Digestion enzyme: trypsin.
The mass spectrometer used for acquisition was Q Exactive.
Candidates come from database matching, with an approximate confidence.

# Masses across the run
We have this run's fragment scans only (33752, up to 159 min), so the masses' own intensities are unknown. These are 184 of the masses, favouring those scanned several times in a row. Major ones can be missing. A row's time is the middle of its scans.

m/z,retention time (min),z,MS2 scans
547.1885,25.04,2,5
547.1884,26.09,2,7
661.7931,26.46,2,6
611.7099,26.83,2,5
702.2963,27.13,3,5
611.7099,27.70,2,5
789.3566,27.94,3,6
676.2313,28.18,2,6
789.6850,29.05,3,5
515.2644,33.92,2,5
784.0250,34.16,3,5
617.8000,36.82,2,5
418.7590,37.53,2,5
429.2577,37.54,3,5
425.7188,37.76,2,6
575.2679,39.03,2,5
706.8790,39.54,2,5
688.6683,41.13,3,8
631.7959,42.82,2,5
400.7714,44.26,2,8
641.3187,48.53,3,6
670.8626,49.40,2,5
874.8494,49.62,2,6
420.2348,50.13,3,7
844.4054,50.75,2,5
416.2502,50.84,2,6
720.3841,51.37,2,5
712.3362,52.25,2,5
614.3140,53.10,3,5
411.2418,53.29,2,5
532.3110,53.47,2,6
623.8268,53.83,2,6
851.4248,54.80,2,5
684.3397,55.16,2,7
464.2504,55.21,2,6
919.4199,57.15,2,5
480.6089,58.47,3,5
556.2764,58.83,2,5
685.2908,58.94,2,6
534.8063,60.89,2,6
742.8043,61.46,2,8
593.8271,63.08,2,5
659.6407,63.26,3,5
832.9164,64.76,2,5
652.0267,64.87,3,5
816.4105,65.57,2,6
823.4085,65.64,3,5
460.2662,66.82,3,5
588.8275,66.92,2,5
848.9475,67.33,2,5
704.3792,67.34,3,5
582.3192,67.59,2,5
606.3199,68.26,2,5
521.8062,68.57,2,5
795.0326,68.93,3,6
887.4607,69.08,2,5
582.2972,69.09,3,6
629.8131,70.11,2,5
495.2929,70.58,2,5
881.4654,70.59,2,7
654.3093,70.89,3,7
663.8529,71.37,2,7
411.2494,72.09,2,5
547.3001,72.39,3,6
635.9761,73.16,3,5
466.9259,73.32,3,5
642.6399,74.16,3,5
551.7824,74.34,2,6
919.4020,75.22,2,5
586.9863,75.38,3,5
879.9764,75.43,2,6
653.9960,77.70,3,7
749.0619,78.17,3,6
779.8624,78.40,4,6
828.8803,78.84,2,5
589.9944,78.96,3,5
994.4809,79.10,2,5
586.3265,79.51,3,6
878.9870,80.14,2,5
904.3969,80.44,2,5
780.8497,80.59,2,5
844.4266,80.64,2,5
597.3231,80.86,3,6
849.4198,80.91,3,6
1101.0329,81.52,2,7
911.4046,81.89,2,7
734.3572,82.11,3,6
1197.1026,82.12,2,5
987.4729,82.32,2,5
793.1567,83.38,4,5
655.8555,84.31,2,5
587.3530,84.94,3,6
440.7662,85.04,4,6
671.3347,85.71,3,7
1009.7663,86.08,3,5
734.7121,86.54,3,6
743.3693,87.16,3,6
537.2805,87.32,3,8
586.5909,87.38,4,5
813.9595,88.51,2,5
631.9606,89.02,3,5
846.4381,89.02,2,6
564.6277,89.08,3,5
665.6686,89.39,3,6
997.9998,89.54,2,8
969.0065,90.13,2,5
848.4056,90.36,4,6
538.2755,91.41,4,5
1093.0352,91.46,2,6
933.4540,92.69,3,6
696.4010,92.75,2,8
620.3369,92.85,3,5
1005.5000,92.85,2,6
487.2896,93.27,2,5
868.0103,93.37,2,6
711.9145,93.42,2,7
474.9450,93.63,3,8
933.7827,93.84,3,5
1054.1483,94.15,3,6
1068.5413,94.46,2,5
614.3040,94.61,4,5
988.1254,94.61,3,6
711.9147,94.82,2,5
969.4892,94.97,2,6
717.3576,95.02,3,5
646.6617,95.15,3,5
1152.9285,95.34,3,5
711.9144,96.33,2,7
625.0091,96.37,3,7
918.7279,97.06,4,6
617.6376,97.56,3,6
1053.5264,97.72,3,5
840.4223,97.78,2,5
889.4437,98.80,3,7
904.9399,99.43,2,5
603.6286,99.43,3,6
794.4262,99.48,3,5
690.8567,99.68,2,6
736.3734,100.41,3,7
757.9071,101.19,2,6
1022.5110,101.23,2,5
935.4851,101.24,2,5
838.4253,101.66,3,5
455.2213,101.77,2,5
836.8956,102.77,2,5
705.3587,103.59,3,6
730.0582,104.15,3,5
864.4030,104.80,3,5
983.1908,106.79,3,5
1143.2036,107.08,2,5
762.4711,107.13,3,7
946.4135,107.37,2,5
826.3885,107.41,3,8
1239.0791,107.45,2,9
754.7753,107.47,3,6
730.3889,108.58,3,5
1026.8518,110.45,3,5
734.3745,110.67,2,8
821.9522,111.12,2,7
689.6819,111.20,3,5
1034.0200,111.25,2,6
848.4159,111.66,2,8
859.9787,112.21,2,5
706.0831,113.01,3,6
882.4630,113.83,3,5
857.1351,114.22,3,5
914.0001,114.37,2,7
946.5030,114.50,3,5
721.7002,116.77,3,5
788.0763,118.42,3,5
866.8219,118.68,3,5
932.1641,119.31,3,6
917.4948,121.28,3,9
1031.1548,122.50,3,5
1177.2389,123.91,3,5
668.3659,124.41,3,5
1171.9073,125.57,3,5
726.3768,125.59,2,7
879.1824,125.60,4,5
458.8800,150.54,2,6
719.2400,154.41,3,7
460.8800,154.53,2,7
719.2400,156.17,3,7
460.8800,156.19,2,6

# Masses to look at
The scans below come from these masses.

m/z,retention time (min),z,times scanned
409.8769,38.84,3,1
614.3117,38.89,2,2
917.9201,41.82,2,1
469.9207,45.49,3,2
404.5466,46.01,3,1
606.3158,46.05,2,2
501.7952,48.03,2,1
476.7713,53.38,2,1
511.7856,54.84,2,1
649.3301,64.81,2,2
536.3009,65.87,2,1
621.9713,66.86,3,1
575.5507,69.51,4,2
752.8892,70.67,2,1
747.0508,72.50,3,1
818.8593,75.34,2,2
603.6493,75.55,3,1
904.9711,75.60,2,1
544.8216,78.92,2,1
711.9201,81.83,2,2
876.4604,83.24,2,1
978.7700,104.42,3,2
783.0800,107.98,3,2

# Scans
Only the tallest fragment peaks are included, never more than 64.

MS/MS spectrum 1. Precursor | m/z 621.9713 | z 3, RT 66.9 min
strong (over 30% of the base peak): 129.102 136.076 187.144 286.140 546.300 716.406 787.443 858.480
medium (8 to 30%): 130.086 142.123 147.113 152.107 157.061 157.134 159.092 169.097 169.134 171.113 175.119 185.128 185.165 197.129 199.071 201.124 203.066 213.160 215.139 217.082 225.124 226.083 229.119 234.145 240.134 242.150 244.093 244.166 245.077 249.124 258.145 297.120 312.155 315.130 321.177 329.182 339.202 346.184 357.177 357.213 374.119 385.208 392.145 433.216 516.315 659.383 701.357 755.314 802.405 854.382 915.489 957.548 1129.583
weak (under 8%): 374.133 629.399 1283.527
Peptide: LTDEEFDVLTSGHVSSK (very strong, 99%)
Assigned peaks:
- 147.113: y1
- 234.145: y2
- 321.177: y3
- 701.357: y7
- 802.405: y8
- 915.489: y9
- 1129.583: y11
- 215.139: b2
- 129.102: y1-H2O
- 130.086: y1-NH3
- 197.129: b2-H2O
- 312.155: b3-H2O
- 187.144: a2

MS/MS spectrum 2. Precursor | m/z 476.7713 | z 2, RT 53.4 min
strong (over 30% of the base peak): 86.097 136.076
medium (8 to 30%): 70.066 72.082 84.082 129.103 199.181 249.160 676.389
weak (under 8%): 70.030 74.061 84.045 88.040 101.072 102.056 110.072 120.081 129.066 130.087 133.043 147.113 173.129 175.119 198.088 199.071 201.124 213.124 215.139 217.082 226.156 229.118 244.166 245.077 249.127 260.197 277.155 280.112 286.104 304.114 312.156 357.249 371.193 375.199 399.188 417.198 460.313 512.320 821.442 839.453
Peptide: LYSESLIK (strong, 85%)
Assigned peaks:
- 147.113: y1
- 260.197: y2
- 460.313: y4
- 676.389: y6
- 839.453: y7
- 277.155: b2
- 129.103: y1-H2O
- 130.087: y1-NH3
- 821.442: y7-H2O
- 249.160: a2
- 173.129: int(SL-CO)
- 199.071: int(SE-H2O)
- 201.124: int(SL)
- 217.082: int(SE)
- 286.104: int(SES-H2O)
- 304.114: int(SES)
- 417.198: int(SESL)
- 84.045: E-H2O immonium
- 84.082: K-NH3 immonium
- 86.097: L/I immonium
- 102.056: E immonium
- 136.076: Y immonium

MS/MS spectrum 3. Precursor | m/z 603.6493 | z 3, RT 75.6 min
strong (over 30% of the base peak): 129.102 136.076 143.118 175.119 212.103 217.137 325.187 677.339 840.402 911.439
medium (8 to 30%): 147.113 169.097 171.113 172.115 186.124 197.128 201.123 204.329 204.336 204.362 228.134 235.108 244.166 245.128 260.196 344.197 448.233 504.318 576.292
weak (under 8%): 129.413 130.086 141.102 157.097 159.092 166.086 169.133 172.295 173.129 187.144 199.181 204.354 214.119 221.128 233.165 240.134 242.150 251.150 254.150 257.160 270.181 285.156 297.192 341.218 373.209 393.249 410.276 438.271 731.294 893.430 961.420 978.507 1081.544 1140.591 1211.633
Peptide: VNNTSLVGLAYTQC(+57.02)LR (very strong, 99%)
Assigned peaks:
- 175.119: y1
- 448.233: y3
- 576.292: y4
- 677.339: y5
- 840.402: y6
- 911.439: y7
- 1081.544: y9
- 214.119: b2
- 893.430: y7-H2O
- 186.124: a2
- 242.150: int(GLA)
- 270.181: int(LVG)
- 341.218: int(VGLA)
- 136.076: Y immonium

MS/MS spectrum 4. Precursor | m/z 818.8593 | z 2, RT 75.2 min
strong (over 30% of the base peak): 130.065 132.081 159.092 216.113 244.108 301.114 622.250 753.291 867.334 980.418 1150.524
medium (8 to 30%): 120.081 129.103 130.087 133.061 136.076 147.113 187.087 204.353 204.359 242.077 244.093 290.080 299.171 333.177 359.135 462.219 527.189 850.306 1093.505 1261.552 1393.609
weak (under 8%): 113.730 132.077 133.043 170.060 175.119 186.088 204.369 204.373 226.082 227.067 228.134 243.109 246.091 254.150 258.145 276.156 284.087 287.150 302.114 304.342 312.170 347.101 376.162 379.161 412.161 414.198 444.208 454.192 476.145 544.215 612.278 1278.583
Peptide: GWDQGLLNMC(+57.02)EGEK (very strong, 99%)
Assigned peaks:
- 147.113: y1
- 276.156: y2
- 333.177: y3
- 462.219: y4
- 622.250: y5
- 753.291: y6
- 867.334: y7
- 980.418: y8
- 1093.505: y9
- 1150.524: y10
- 1278.583: y11
- 1393.609: y12
- 244.108: b2
- 359.135: b3
- 544.215: b5
- 129.103: y1-H2O
- 130.087: y1-NH3
- 258.145: y2-H2O
- 444.208: y4-H2O
- 850.306: y7-NH3
- 1261.552: y11-NH3
- 527.189: b5-NH3
- 216.113: a2
- 186.088: int(QG)
- 228.134: int(LN)
- 244.093: int(DQ)
- 246.091: int(NM)
- 290.080: int(C(+57.02)E)
- 299.171: int(QGL)
- 301.114: int(DQG)
- 302.114: int(WD)
- 347.101: int(C(+57.02)EG)
- 414.198: int(DQGL)
- 476.145: int(C(+57.02)EGE)
- 133.043: C(cam) immonium
- 159.092: W immonium

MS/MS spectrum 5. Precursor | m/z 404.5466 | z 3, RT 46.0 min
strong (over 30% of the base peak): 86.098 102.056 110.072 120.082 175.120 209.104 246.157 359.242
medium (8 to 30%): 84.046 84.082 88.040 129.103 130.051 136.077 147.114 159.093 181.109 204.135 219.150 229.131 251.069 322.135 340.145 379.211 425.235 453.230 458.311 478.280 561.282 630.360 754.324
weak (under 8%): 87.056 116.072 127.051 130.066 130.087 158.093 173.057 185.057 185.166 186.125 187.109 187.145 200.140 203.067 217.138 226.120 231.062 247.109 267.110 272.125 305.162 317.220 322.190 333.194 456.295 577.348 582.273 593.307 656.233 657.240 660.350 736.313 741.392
Peptide: HAMIEGDVIAR (very strong, 99%)
Assigned peaks:
- 175.120: y1
- 246.157: y2
- 359.242: y3
- 458.311: y4
- 630.360: y6
- 209.104: b2
- 340.145: b3
- 453.230: b4
- 582.273: b5
- 754.324: b7
- 158.093: y1-NH3
- 229.131: y2-NH3
- 741.392: y7-H2O
- 322.135: b3-H2O
- 736.313: b7-H2O
- 181.109: a2
- 425.235: a4
- 173.057: int(GD)
- 272.125: int(GDV)
- 84.046: E-H2O immonium
- 86.098: L/I immonium
- 88.040: D immonium
- 102.056: E immonium
- 110.072: H immonium

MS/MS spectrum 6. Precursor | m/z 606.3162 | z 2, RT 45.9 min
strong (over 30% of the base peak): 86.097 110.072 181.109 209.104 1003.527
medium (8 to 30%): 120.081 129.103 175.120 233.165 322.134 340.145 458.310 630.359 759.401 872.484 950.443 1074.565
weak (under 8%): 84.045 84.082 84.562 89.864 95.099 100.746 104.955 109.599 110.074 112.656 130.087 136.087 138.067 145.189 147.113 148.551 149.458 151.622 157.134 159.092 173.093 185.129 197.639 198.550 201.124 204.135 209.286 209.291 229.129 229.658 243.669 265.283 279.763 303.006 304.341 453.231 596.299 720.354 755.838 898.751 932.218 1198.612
The same neutral mass as scan 5, in a different charge state and at about the same time. Recurring here: scan 5's b2, b3, b4, y1, y4 and y6.
Peptide: HAMIEGDVIAR (very strong, 99%)
Assigned peaks:
- 175.120: y1
- 458.310: y4
- 630.359: y6
- 759.401: y7
- 872.484: y8
- 1003.527: y9
- 1074.565: y10
- 209.104: b2
- 340.145: b3
- 453.231: b4
- 229.129: y2-NH3
- 322.134: b3-H2O
- 181.109: a2
- 157.134: int(IA-CO)
- 185.129: int(IA)
- 84.045: E-H2O immonium
- 86.097: L/I immonium
- 110.072: H immonium

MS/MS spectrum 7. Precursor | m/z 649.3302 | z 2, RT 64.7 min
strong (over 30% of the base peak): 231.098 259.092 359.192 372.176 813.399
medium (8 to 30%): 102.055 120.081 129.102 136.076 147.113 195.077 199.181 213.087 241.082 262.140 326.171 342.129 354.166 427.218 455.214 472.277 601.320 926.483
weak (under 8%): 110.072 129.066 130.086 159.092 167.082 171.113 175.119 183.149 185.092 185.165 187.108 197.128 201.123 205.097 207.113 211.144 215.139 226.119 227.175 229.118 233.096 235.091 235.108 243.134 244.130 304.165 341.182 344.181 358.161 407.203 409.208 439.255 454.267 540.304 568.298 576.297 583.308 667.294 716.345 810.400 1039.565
Peptide: EELLPDELPDK (very strong, 99%)
Assigned peaks:
- 147.113: y1
- 262.140: y2
- 359.192: y3
- 472.277: y4
- 601.320: y5
- 716.345: y6
- 813.399: y7
- 407.203: y7^2+
- 926.483: y8
- 1039.565: y9
- 259.092: b2
- 372.176: b3
- 129.102: y1-H2O
- 130.086: y1-NH3
- 244.130: y2-H2O
- 341.182: y3-H2O
- 454.267: y4-H2O
- 583.308: y5-H2O
- 576.297: y10-NH3^2+
- 241.082: b2-H2O
- 354.166: b3-H2O
- 102.055: a1
- 231.098: a2
- 344.181: a3
- 183.149: int(LP-CO)
- 185.092: int(PD-CO)
- 199.181: int(LL-CO)
- 211.144: int(LP)
- 213.087: int(PD)
- 215.139: int(EL-CO)
- 227.175: int(LL)
- 243.134: int(EL)
- 326.171: int(LPD)
- 342.129: int(PDE)
- 358.161: int(DEL)
- 439.255: int(LLPD)
- 455.214: int(LPDE)
- 667.294: int(PDELPD)

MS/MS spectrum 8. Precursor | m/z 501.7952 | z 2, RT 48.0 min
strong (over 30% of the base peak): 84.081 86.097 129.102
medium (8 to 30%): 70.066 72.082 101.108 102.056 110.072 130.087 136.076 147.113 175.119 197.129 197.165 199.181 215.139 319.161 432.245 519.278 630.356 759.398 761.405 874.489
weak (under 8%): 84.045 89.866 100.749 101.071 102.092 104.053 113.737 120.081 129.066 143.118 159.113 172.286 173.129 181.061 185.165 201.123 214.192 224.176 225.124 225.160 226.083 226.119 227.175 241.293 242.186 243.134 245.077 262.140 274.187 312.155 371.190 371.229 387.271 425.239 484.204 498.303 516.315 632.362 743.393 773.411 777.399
Peptide: KIELSLGDK (very strong, 99%)
Assigned peaks:
- 147.113: y1
- 262.140: y2
- 319.161: y3
- 432.245: y4
- 519.278: y5
- 632.362: y6
- 761.405: y7
- 874.489: y8
- 242.186: b2
- 371.229: b3
- 129.102: y1-H2O
- 130.087: y1-NH3
- 743.393: y7-H2O
- 224.176: b2-H2O
- 225.160: b2-NH3
- 101.108: a1
- 214.192: a2
- 84.045: E-H2O immonium
- 84.081: K-NH3 immonium
- 86.097: L/I immonium
- 102.056: E immonium

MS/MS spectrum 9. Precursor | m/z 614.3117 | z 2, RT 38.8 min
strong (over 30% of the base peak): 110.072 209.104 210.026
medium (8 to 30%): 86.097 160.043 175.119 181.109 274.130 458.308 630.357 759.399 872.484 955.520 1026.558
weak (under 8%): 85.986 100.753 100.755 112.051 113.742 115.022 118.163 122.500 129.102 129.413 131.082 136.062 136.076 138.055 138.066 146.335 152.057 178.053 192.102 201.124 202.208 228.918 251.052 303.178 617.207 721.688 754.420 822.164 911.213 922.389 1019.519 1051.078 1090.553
Against scan 5, the neutral mass is about 15.99 Da heavier. Recurring here: that scan's b2, y1, y4 and y6.
Peptide: HAM(+15.99)IEGDVIAR (very strong, 99%)
Assigned peaks:
- 175.119: y1
- 458.308: y4
- 630.357: y6
- 759.399: y7
- 872.484: y8
- 1019.519: y9
- 1090.553: y10
- 209.104: b2
- 955.520: y9-CH4SO
- 1026.558: y10-CH4SO
- 181.109: a2
- 86.097: L/I immonium
- 110.072: H immonium

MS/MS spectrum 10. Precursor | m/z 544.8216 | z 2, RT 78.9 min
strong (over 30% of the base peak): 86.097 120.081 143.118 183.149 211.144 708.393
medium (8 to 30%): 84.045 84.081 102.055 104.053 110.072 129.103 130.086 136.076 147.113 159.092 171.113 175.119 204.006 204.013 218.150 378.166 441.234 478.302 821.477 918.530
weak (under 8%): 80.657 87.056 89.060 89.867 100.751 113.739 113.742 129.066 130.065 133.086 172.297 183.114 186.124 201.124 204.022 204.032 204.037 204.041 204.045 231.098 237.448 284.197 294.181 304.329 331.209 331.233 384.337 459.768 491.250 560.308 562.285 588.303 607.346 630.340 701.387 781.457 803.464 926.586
Peptide: AVPLTEFLAK (very strong, 99%)
Assigned peaks:
- 147.113: y1
- 218.150: y2
- 331.233: y3
- 478.302: y4
- 607.346: y5
- 708.393: y6
- 821.477: y7
- 918.530: y8
- 459.768: y8^2+
- 171.113: b2
- 129.103: y1-H2O
- 130.086: y1-NH3
- 201.124: y2-NH3
- 803.464: y7-H2O
- 143.118: a2
- 183.149: int(PL-CO)
- 211.144: int(PL)
- 231.098: int(TE)
- 378.166: int(TEF)
- 441.234: int(PLTE)
- 491.250: int(LTEF)
- 588.303: int(PLTEF)
- 701.387: int(PLTEFL)
- 84.045: E-H2O immonium
- 84.081: K-NH3 immonium
- 86.097: L/I immonium
- 102.055: E immonium
- 120.081: F immonium

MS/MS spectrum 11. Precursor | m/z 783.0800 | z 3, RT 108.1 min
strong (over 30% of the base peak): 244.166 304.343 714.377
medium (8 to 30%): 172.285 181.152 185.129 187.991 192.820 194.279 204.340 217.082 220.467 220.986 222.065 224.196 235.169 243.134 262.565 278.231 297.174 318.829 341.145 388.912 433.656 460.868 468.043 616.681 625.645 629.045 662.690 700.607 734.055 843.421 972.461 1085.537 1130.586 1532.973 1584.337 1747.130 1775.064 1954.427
Peptide: AISVNTSYLAQILEEGADNIPK isolated at M+1 (strong, 90%)
Assigned peaks:
- 244.166: y2
- 714.377: y7
- 843.421: y8
- 972.461: y9
- 1085.537: y10
- 185.129: b2
- 1130.586: b11-H2O

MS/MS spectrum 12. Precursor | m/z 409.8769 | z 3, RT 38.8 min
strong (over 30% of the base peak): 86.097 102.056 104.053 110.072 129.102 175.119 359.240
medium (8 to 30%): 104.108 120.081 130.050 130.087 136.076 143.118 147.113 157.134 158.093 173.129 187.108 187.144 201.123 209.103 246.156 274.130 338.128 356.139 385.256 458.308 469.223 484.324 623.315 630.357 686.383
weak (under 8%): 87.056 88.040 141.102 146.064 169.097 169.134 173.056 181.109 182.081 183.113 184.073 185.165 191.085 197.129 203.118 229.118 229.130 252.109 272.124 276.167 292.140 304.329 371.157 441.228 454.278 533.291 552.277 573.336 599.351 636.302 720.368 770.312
The same neutral mass as scan 9, at another charge and at about the same time. The peaks in common include that scan's b2, y1, y4 and y6.
Peptide: HAM(+15.99)IEGDVIAR (very strong, 99%)
Assigned peaks:
- 175.119: y1
- 246.156: y2
- 359.240: y3
- 458.308: y4
- 573.336: y5
- 630.357: y6
- 209.103: b2
- 356.139: b3
- 469.223: b4
- 770.312: b7
- 158.093: y1-NH3
- 229.130: y2-NH3
- 292.140: b3-CH4SO
- 338.128: b3-H2O
- 181.109: a2
- 441.228: a4
- 173.056: int(GD)
- 272.124: int(GDV)
- 86.097: L/I immonium
- 88.040: D immonium
- 102.056: E immonium
- 104.053: M immonium
- 110.072: H immonium

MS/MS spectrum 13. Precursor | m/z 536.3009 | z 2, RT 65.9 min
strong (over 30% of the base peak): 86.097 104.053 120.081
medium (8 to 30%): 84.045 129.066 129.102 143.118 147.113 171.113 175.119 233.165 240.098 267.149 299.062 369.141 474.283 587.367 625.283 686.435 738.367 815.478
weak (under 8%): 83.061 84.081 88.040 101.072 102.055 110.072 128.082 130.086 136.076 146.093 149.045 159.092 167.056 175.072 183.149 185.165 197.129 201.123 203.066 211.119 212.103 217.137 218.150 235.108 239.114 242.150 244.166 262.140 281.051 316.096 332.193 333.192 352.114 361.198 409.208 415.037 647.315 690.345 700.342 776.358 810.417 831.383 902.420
Peptide: QQEVILWR (very strong, 99%)
Assigned peaks:
- 175.119: y1
- 361.198: y2
- 474.283: y3
- 587.367: y4
- 686.435: y5
- 815.478: y6
- 239.114: b2-H2O
- 240.098: b2-NH3
- 369.141: b3-NH3
- 101.072: a1
- 84.045: E-H2O immonium
- 86.097: L/I immonium
- 102.055: E immonium
- 159.092: W immonium

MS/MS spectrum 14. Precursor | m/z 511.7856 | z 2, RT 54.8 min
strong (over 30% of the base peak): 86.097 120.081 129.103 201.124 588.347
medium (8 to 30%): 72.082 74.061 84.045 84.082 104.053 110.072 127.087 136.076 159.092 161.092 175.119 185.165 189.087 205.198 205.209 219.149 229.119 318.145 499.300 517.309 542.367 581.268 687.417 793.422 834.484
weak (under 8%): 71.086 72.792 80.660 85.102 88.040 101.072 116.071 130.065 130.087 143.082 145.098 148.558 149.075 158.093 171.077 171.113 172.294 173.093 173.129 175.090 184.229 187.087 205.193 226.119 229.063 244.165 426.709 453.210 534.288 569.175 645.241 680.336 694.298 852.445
Peptide: TSFVATLQR (very strong, 99%)
Assigned peaks:
- 175.119: y1
- 517.309: y4
- 588.347: y5
- 687.417: y6
- 834.484: y7
- 189.087: b2
- 158.093: y1-NH3
- 499.300: y4-H2O
- 171.077: b2-H2O
- 318.145: b3-H2O
- 74.061: a1
- 161.092: a2
- 145.098: int(AT-CO)
- 171.113: int(VA)
- 173.093: int(AT)
- 72.082: V immonium
- 84.045: Q-NH3 immonium
- 86.097: L/I immonium
- 101.072: Q immonium
- 120.081: F immonium

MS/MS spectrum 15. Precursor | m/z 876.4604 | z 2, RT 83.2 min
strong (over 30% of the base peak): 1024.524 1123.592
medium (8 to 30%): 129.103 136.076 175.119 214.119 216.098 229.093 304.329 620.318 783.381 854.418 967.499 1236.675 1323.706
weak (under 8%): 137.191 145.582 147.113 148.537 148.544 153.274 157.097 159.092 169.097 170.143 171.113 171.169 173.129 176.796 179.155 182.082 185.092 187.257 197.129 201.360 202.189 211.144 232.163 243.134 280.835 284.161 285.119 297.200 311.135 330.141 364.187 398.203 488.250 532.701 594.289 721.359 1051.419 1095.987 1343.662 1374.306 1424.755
Against scan 3, the neutral mass is about 57.02 Da lighter. The peaks in common include that scan's b2 and y1. Shifted by that mass: that scan's y5 to 620.318, y6 to 783.381, y7 to 854.418, y9 to 1024.524.
Peptide: VNNTSLVGLAYTQCLR (very strong, 99%)
Assigned peaks:
- 175.119: y1
- 620.318: y5
- 783.381: y6
- 854.418: y7
- 967.499: y8
- 1024.524: y9
- 1123.592: y10
- 1236.675: y11
- 1323.706: y12
- 1424.755: y13
- 214.119: b2
- 311.135: b3-NH3
- 129.103: int(VG-CO)
- 157.097: int(VG)
- 171.113: int(GL)
- 216.098: int(NT)
- 229.093: int(NN)
- 330.141: int(NNT)
- 136.076: Y immonium

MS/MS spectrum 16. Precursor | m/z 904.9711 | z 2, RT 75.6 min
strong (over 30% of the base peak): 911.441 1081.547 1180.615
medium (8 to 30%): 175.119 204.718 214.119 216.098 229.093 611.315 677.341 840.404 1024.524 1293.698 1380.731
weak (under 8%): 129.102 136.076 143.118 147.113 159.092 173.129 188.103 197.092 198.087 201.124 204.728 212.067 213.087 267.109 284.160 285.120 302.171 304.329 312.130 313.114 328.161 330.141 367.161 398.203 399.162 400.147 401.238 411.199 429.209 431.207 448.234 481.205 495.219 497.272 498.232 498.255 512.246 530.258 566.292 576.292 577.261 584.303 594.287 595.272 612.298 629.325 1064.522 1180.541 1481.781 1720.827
Same neutral mass as scan 3, in a different charge state and at about the same time. Shared peaks include scan 3's b2, y1, y3, y4, y5, y6, y7 and y9.
Peptide: VNNTSLVGLAYTQC(+57.02)LR (very strong, 99%)
Assigned peaks:
- 175.119: y1
- 448.234: y3
- 576.292: y4
- 677.341: y5
- 840.404: y6
- 911.441: y7
- 1024.524: y8
- 1081.547: y9
- 1180.615: y10
- 1293.698: y11
- 1380.731: y12
- 1481.781: y13
- 214.119: b2
- 328.161: b3
- 429.209: b4
- 629.325: b6
- 431.207: y3-NH3
- 1064.522: y9-NH3
- 197.092: b2-NH3
- 411.199: b4-H2O
- 498.232: b5-H2O
- 611.315: b6-H2O
- 612.298: b6-NH3
- 173.129: int(SL-CO)
- 188.103: int(NT-CO)
- 198.087: int(NT-H2O)
- 201.124: int(SL)
- 216.098: int(NT)
- 229.093: int(NN)
- 284.160: int(TSL-H2O)
- 302.171: int(TSL)
- 312.130: int(NNT-H2O)
- 330.141: int(NNT)
- 401.238: int(TSLV)
- 136.076: Y immonium

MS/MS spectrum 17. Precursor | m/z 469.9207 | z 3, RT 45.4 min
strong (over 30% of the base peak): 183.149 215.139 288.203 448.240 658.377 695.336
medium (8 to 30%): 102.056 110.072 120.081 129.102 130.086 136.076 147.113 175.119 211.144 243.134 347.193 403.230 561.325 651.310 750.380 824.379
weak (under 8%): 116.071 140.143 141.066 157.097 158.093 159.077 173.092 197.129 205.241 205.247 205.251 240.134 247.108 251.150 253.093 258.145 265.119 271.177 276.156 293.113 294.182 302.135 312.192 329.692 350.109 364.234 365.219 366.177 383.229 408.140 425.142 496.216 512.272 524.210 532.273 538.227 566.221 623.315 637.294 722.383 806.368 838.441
Peptide: ILHDDGVPITAEK (very strong, 99%)
Assigned peaks:
- 147.113: y1
- 276.156: y2
- 347.193: y3
- 448.240: y4
- 561.325: y5
- 658.377: y6
- 329.692: y6^2+
- 364.234: b3
- 240.134: b4^2+
- 651.310: b6
- 750.380: b7
- 129.102: y1-H2O
- 130.086: y1-NH3
- 258.145: y2-H2O
- 623.315: a6
- 722.383: a7
- 294.182: int(PIT-H2O)
- 302.135: int(TAE)
- 312.192: int(PIT)
- 366.177: int(LHD)
- 383.229: int(PITA)
- 425.142: int(HDDG)
- 512.272: int(PITAE)
- 102.056: E immonium
- 110.072: H immonium

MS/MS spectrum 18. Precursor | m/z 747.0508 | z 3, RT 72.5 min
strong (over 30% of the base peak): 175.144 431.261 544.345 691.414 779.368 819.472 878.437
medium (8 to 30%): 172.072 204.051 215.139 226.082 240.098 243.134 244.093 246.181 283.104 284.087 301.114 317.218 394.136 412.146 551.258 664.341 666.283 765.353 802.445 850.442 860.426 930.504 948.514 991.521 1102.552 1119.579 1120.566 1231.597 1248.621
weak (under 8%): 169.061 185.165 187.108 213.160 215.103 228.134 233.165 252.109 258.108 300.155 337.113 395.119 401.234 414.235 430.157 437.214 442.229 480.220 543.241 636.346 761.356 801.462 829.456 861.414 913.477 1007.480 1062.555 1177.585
Peptide: SLSKM(+15.99)TDLVGEKGGAGVISMDK (very weak, 25%); else SLSKM(+15.99)TDVLGEKGGAGVISMDK (very weak, 5%)
Assigned peaks, assuming the first:
- 480.220: y4
- 1062.555: y11
- 1248.621: y13
- 664.341: b6
- 779.368: b7
- 991.521: b9
- 1177.585: b11
- 860.426: y9-NH3
- 1231.597: y13-NH3
- 761.356: b7-H2O
- 636.346: a6

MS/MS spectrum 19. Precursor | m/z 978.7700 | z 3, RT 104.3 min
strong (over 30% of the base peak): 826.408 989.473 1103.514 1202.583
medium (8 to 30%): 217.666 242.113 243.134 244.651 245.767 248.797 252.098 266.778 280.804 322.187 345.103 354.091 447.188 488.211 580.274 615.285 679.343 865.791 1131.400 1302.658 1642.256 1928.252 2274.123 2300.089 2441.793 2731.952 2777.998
Peptide: no reliable match

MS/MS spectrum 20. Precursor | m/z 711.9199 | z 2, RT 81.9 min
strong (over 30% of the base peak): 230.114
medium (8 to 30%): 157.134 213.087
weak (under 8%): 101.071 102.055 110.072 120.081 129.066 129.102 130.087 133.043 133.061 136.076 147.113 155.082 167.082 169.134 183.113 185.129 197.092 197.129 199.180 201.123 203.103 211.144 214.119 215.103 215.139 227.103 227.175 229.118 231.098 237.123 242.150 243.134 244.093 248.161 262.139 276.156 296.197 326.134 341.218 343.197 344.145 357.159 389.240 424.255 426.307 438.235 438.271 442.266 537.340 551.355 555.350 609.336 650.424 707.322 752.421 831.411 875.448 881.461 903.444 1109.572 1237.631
Peptide: no reliable match

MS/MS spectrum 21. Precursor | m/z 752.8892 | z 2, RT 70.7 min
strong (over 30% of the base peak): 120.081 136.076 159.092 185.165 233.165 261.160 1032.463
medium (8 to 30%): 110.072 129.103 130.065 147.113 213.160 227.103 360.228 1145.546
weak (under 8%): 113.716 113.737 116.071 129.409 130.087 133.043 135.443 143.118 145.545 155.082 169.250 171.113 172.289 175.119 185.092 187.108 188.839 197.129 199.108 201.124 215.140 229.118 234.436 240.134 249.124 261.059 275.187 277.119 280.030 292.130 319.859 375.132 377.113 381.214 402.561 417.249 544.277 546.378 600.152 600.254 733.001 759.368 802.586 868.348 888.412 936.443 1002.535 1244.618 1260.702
Peptide: FLVLGSEGGTYYAK (very strong, 99%)
Assigned peaks:
- 147.113: y1
- 381.214: y3
- 544.277: y4
- 759.368: y7
- 888.412: y8
- 1032.463: y10
- 1145.546: y11
- 1244.618: y12
- 261.160: b2
- 360.228: b3
- 129.103: y1-H2O
- 130.087: y1-NH3
- 201.124: y2-NH3
- 233.165: a2
- 143.118: int(LG-CO)
- 171.113: int(LG)
- 185.165: int(LV-CO)
- 213.160: int(LV)
- 120.081: F immonium
- 136.076: Y immonium

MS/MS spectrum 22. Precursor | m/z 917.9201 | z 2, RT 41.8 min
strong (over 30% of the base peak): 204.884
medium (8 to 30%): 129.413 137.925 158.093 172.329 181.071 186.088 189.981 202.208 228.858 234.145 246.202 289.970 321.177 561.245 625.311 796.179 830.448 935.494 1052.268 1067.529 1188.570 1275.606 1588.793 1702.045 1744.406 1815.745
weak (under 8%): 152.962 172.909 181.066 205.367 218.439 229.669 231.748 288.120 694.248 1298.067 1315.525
Peptide: NASSEASGGPEEGELVSSK (strong, 90%)
Assigned peaks:
- 234.145: y2
- 321.177: y3
- 1188.570: y12
- 1275.606: y13
- 186.088: b2
- 158.093: a2

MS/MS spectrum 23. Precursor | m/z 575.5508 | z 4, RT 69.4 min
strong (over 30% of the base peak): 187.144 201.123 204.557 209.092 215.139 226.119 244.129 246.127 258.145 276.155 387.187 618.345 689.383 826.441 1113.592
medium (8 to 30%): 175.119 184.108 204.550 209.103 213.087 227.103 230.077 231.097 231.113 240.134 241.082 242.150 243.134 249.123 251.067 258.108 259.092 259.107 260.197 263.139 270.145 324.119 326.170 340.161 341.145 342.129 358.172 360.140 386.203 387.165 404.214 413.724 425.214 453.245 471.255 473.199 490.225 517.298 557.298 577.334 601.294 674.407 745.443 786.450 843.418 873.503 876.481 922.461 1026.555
Peptide: DKNDKLEETISSLHATIQEK (moderate, 75%)
Assigned peaks:
- 276.155: y2
- 404.214: y3
- 517.298: y4
- 618.345: y5
- 689.383: y6
- 826.441: y7
- 413.724: y7^2+
- 1026.555: y9
- 1113.592: y10
- 557.298: y10^2+
- 244.129: b2
- 358.172: b3
- 473.199: b4
- 601.294: b5
- 843.418: b7
- 425.214: b11^3+
- 258.145: y2-H2O
- 386.203: y3-H2O
- 387.187: y3-NH3
- 226.119: b2-H2O
- 227.103: b2-NH3
- 340.161: b3-H2O
- 341.145: b3-NH3
- 187.144: int(TI-CO)
- 201.123: int(IS)
- 209.103: int(HA)
- 213.087: int(ET-H2O)
- 215.139: int(TI)
- 230.077: int(ND)
- 231.097: int(ET)
- 241.082: int(EE-H2O)
- 242.150: int(IQ)
- 243.134: int(LE)
- 258.108: int(QE)
- 259.092: int(EE)
- 342.129: int(EET-H2O)
- 360.140: int(EET)
- 471.255: int(NDKL)

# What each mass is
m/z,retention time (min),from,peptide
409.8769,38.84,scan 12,HAM(+15.99)IEGDVIAR
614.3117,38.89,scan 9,HAM(+15.99)IEGDVIAR
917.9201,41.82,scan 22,NASSEASGGPEEGELVSSK
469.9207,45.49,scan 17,ILHDDGVPITAEK
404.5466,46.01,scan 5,HAMIEGDVIAR
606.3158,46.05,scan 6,HAMIEGDVIAR
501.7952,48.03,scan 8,KIELSLGDK
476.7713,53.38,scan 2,LYSESLIK
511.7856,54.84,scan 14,TSFVATLQR
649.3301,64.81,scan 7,EELLPDELPDK
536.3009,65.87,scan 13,QQEVILWR
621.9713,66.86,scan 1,LTDEEFDVLTSGHVSSK
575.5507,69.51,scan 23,DKNDKLEETISSLHATIQEK (uncertain)
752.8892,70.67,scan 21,FLVLGSEGGTYYAK
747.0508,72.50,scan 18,SLSKM(+15.99)TDLVGEKGGAGVISMDK (only a guess)
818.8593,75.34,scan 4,GWDQGLLNMC(+57.02)EGEK
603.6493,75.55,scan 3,VNNTSLVGLAYTQC(+57.02)LR
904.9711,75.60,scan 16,VNNTSLVGLAYTQC(+57.02)LR
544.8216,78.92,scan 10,AVPLTEFLAK
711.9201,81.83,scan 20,no label
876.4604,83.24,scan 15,VNNTSLVGLAYTQCLR
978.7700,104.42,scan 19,no label
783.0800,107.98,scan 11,AISVNTSYLAQILEEGADNIPK isolated at M+1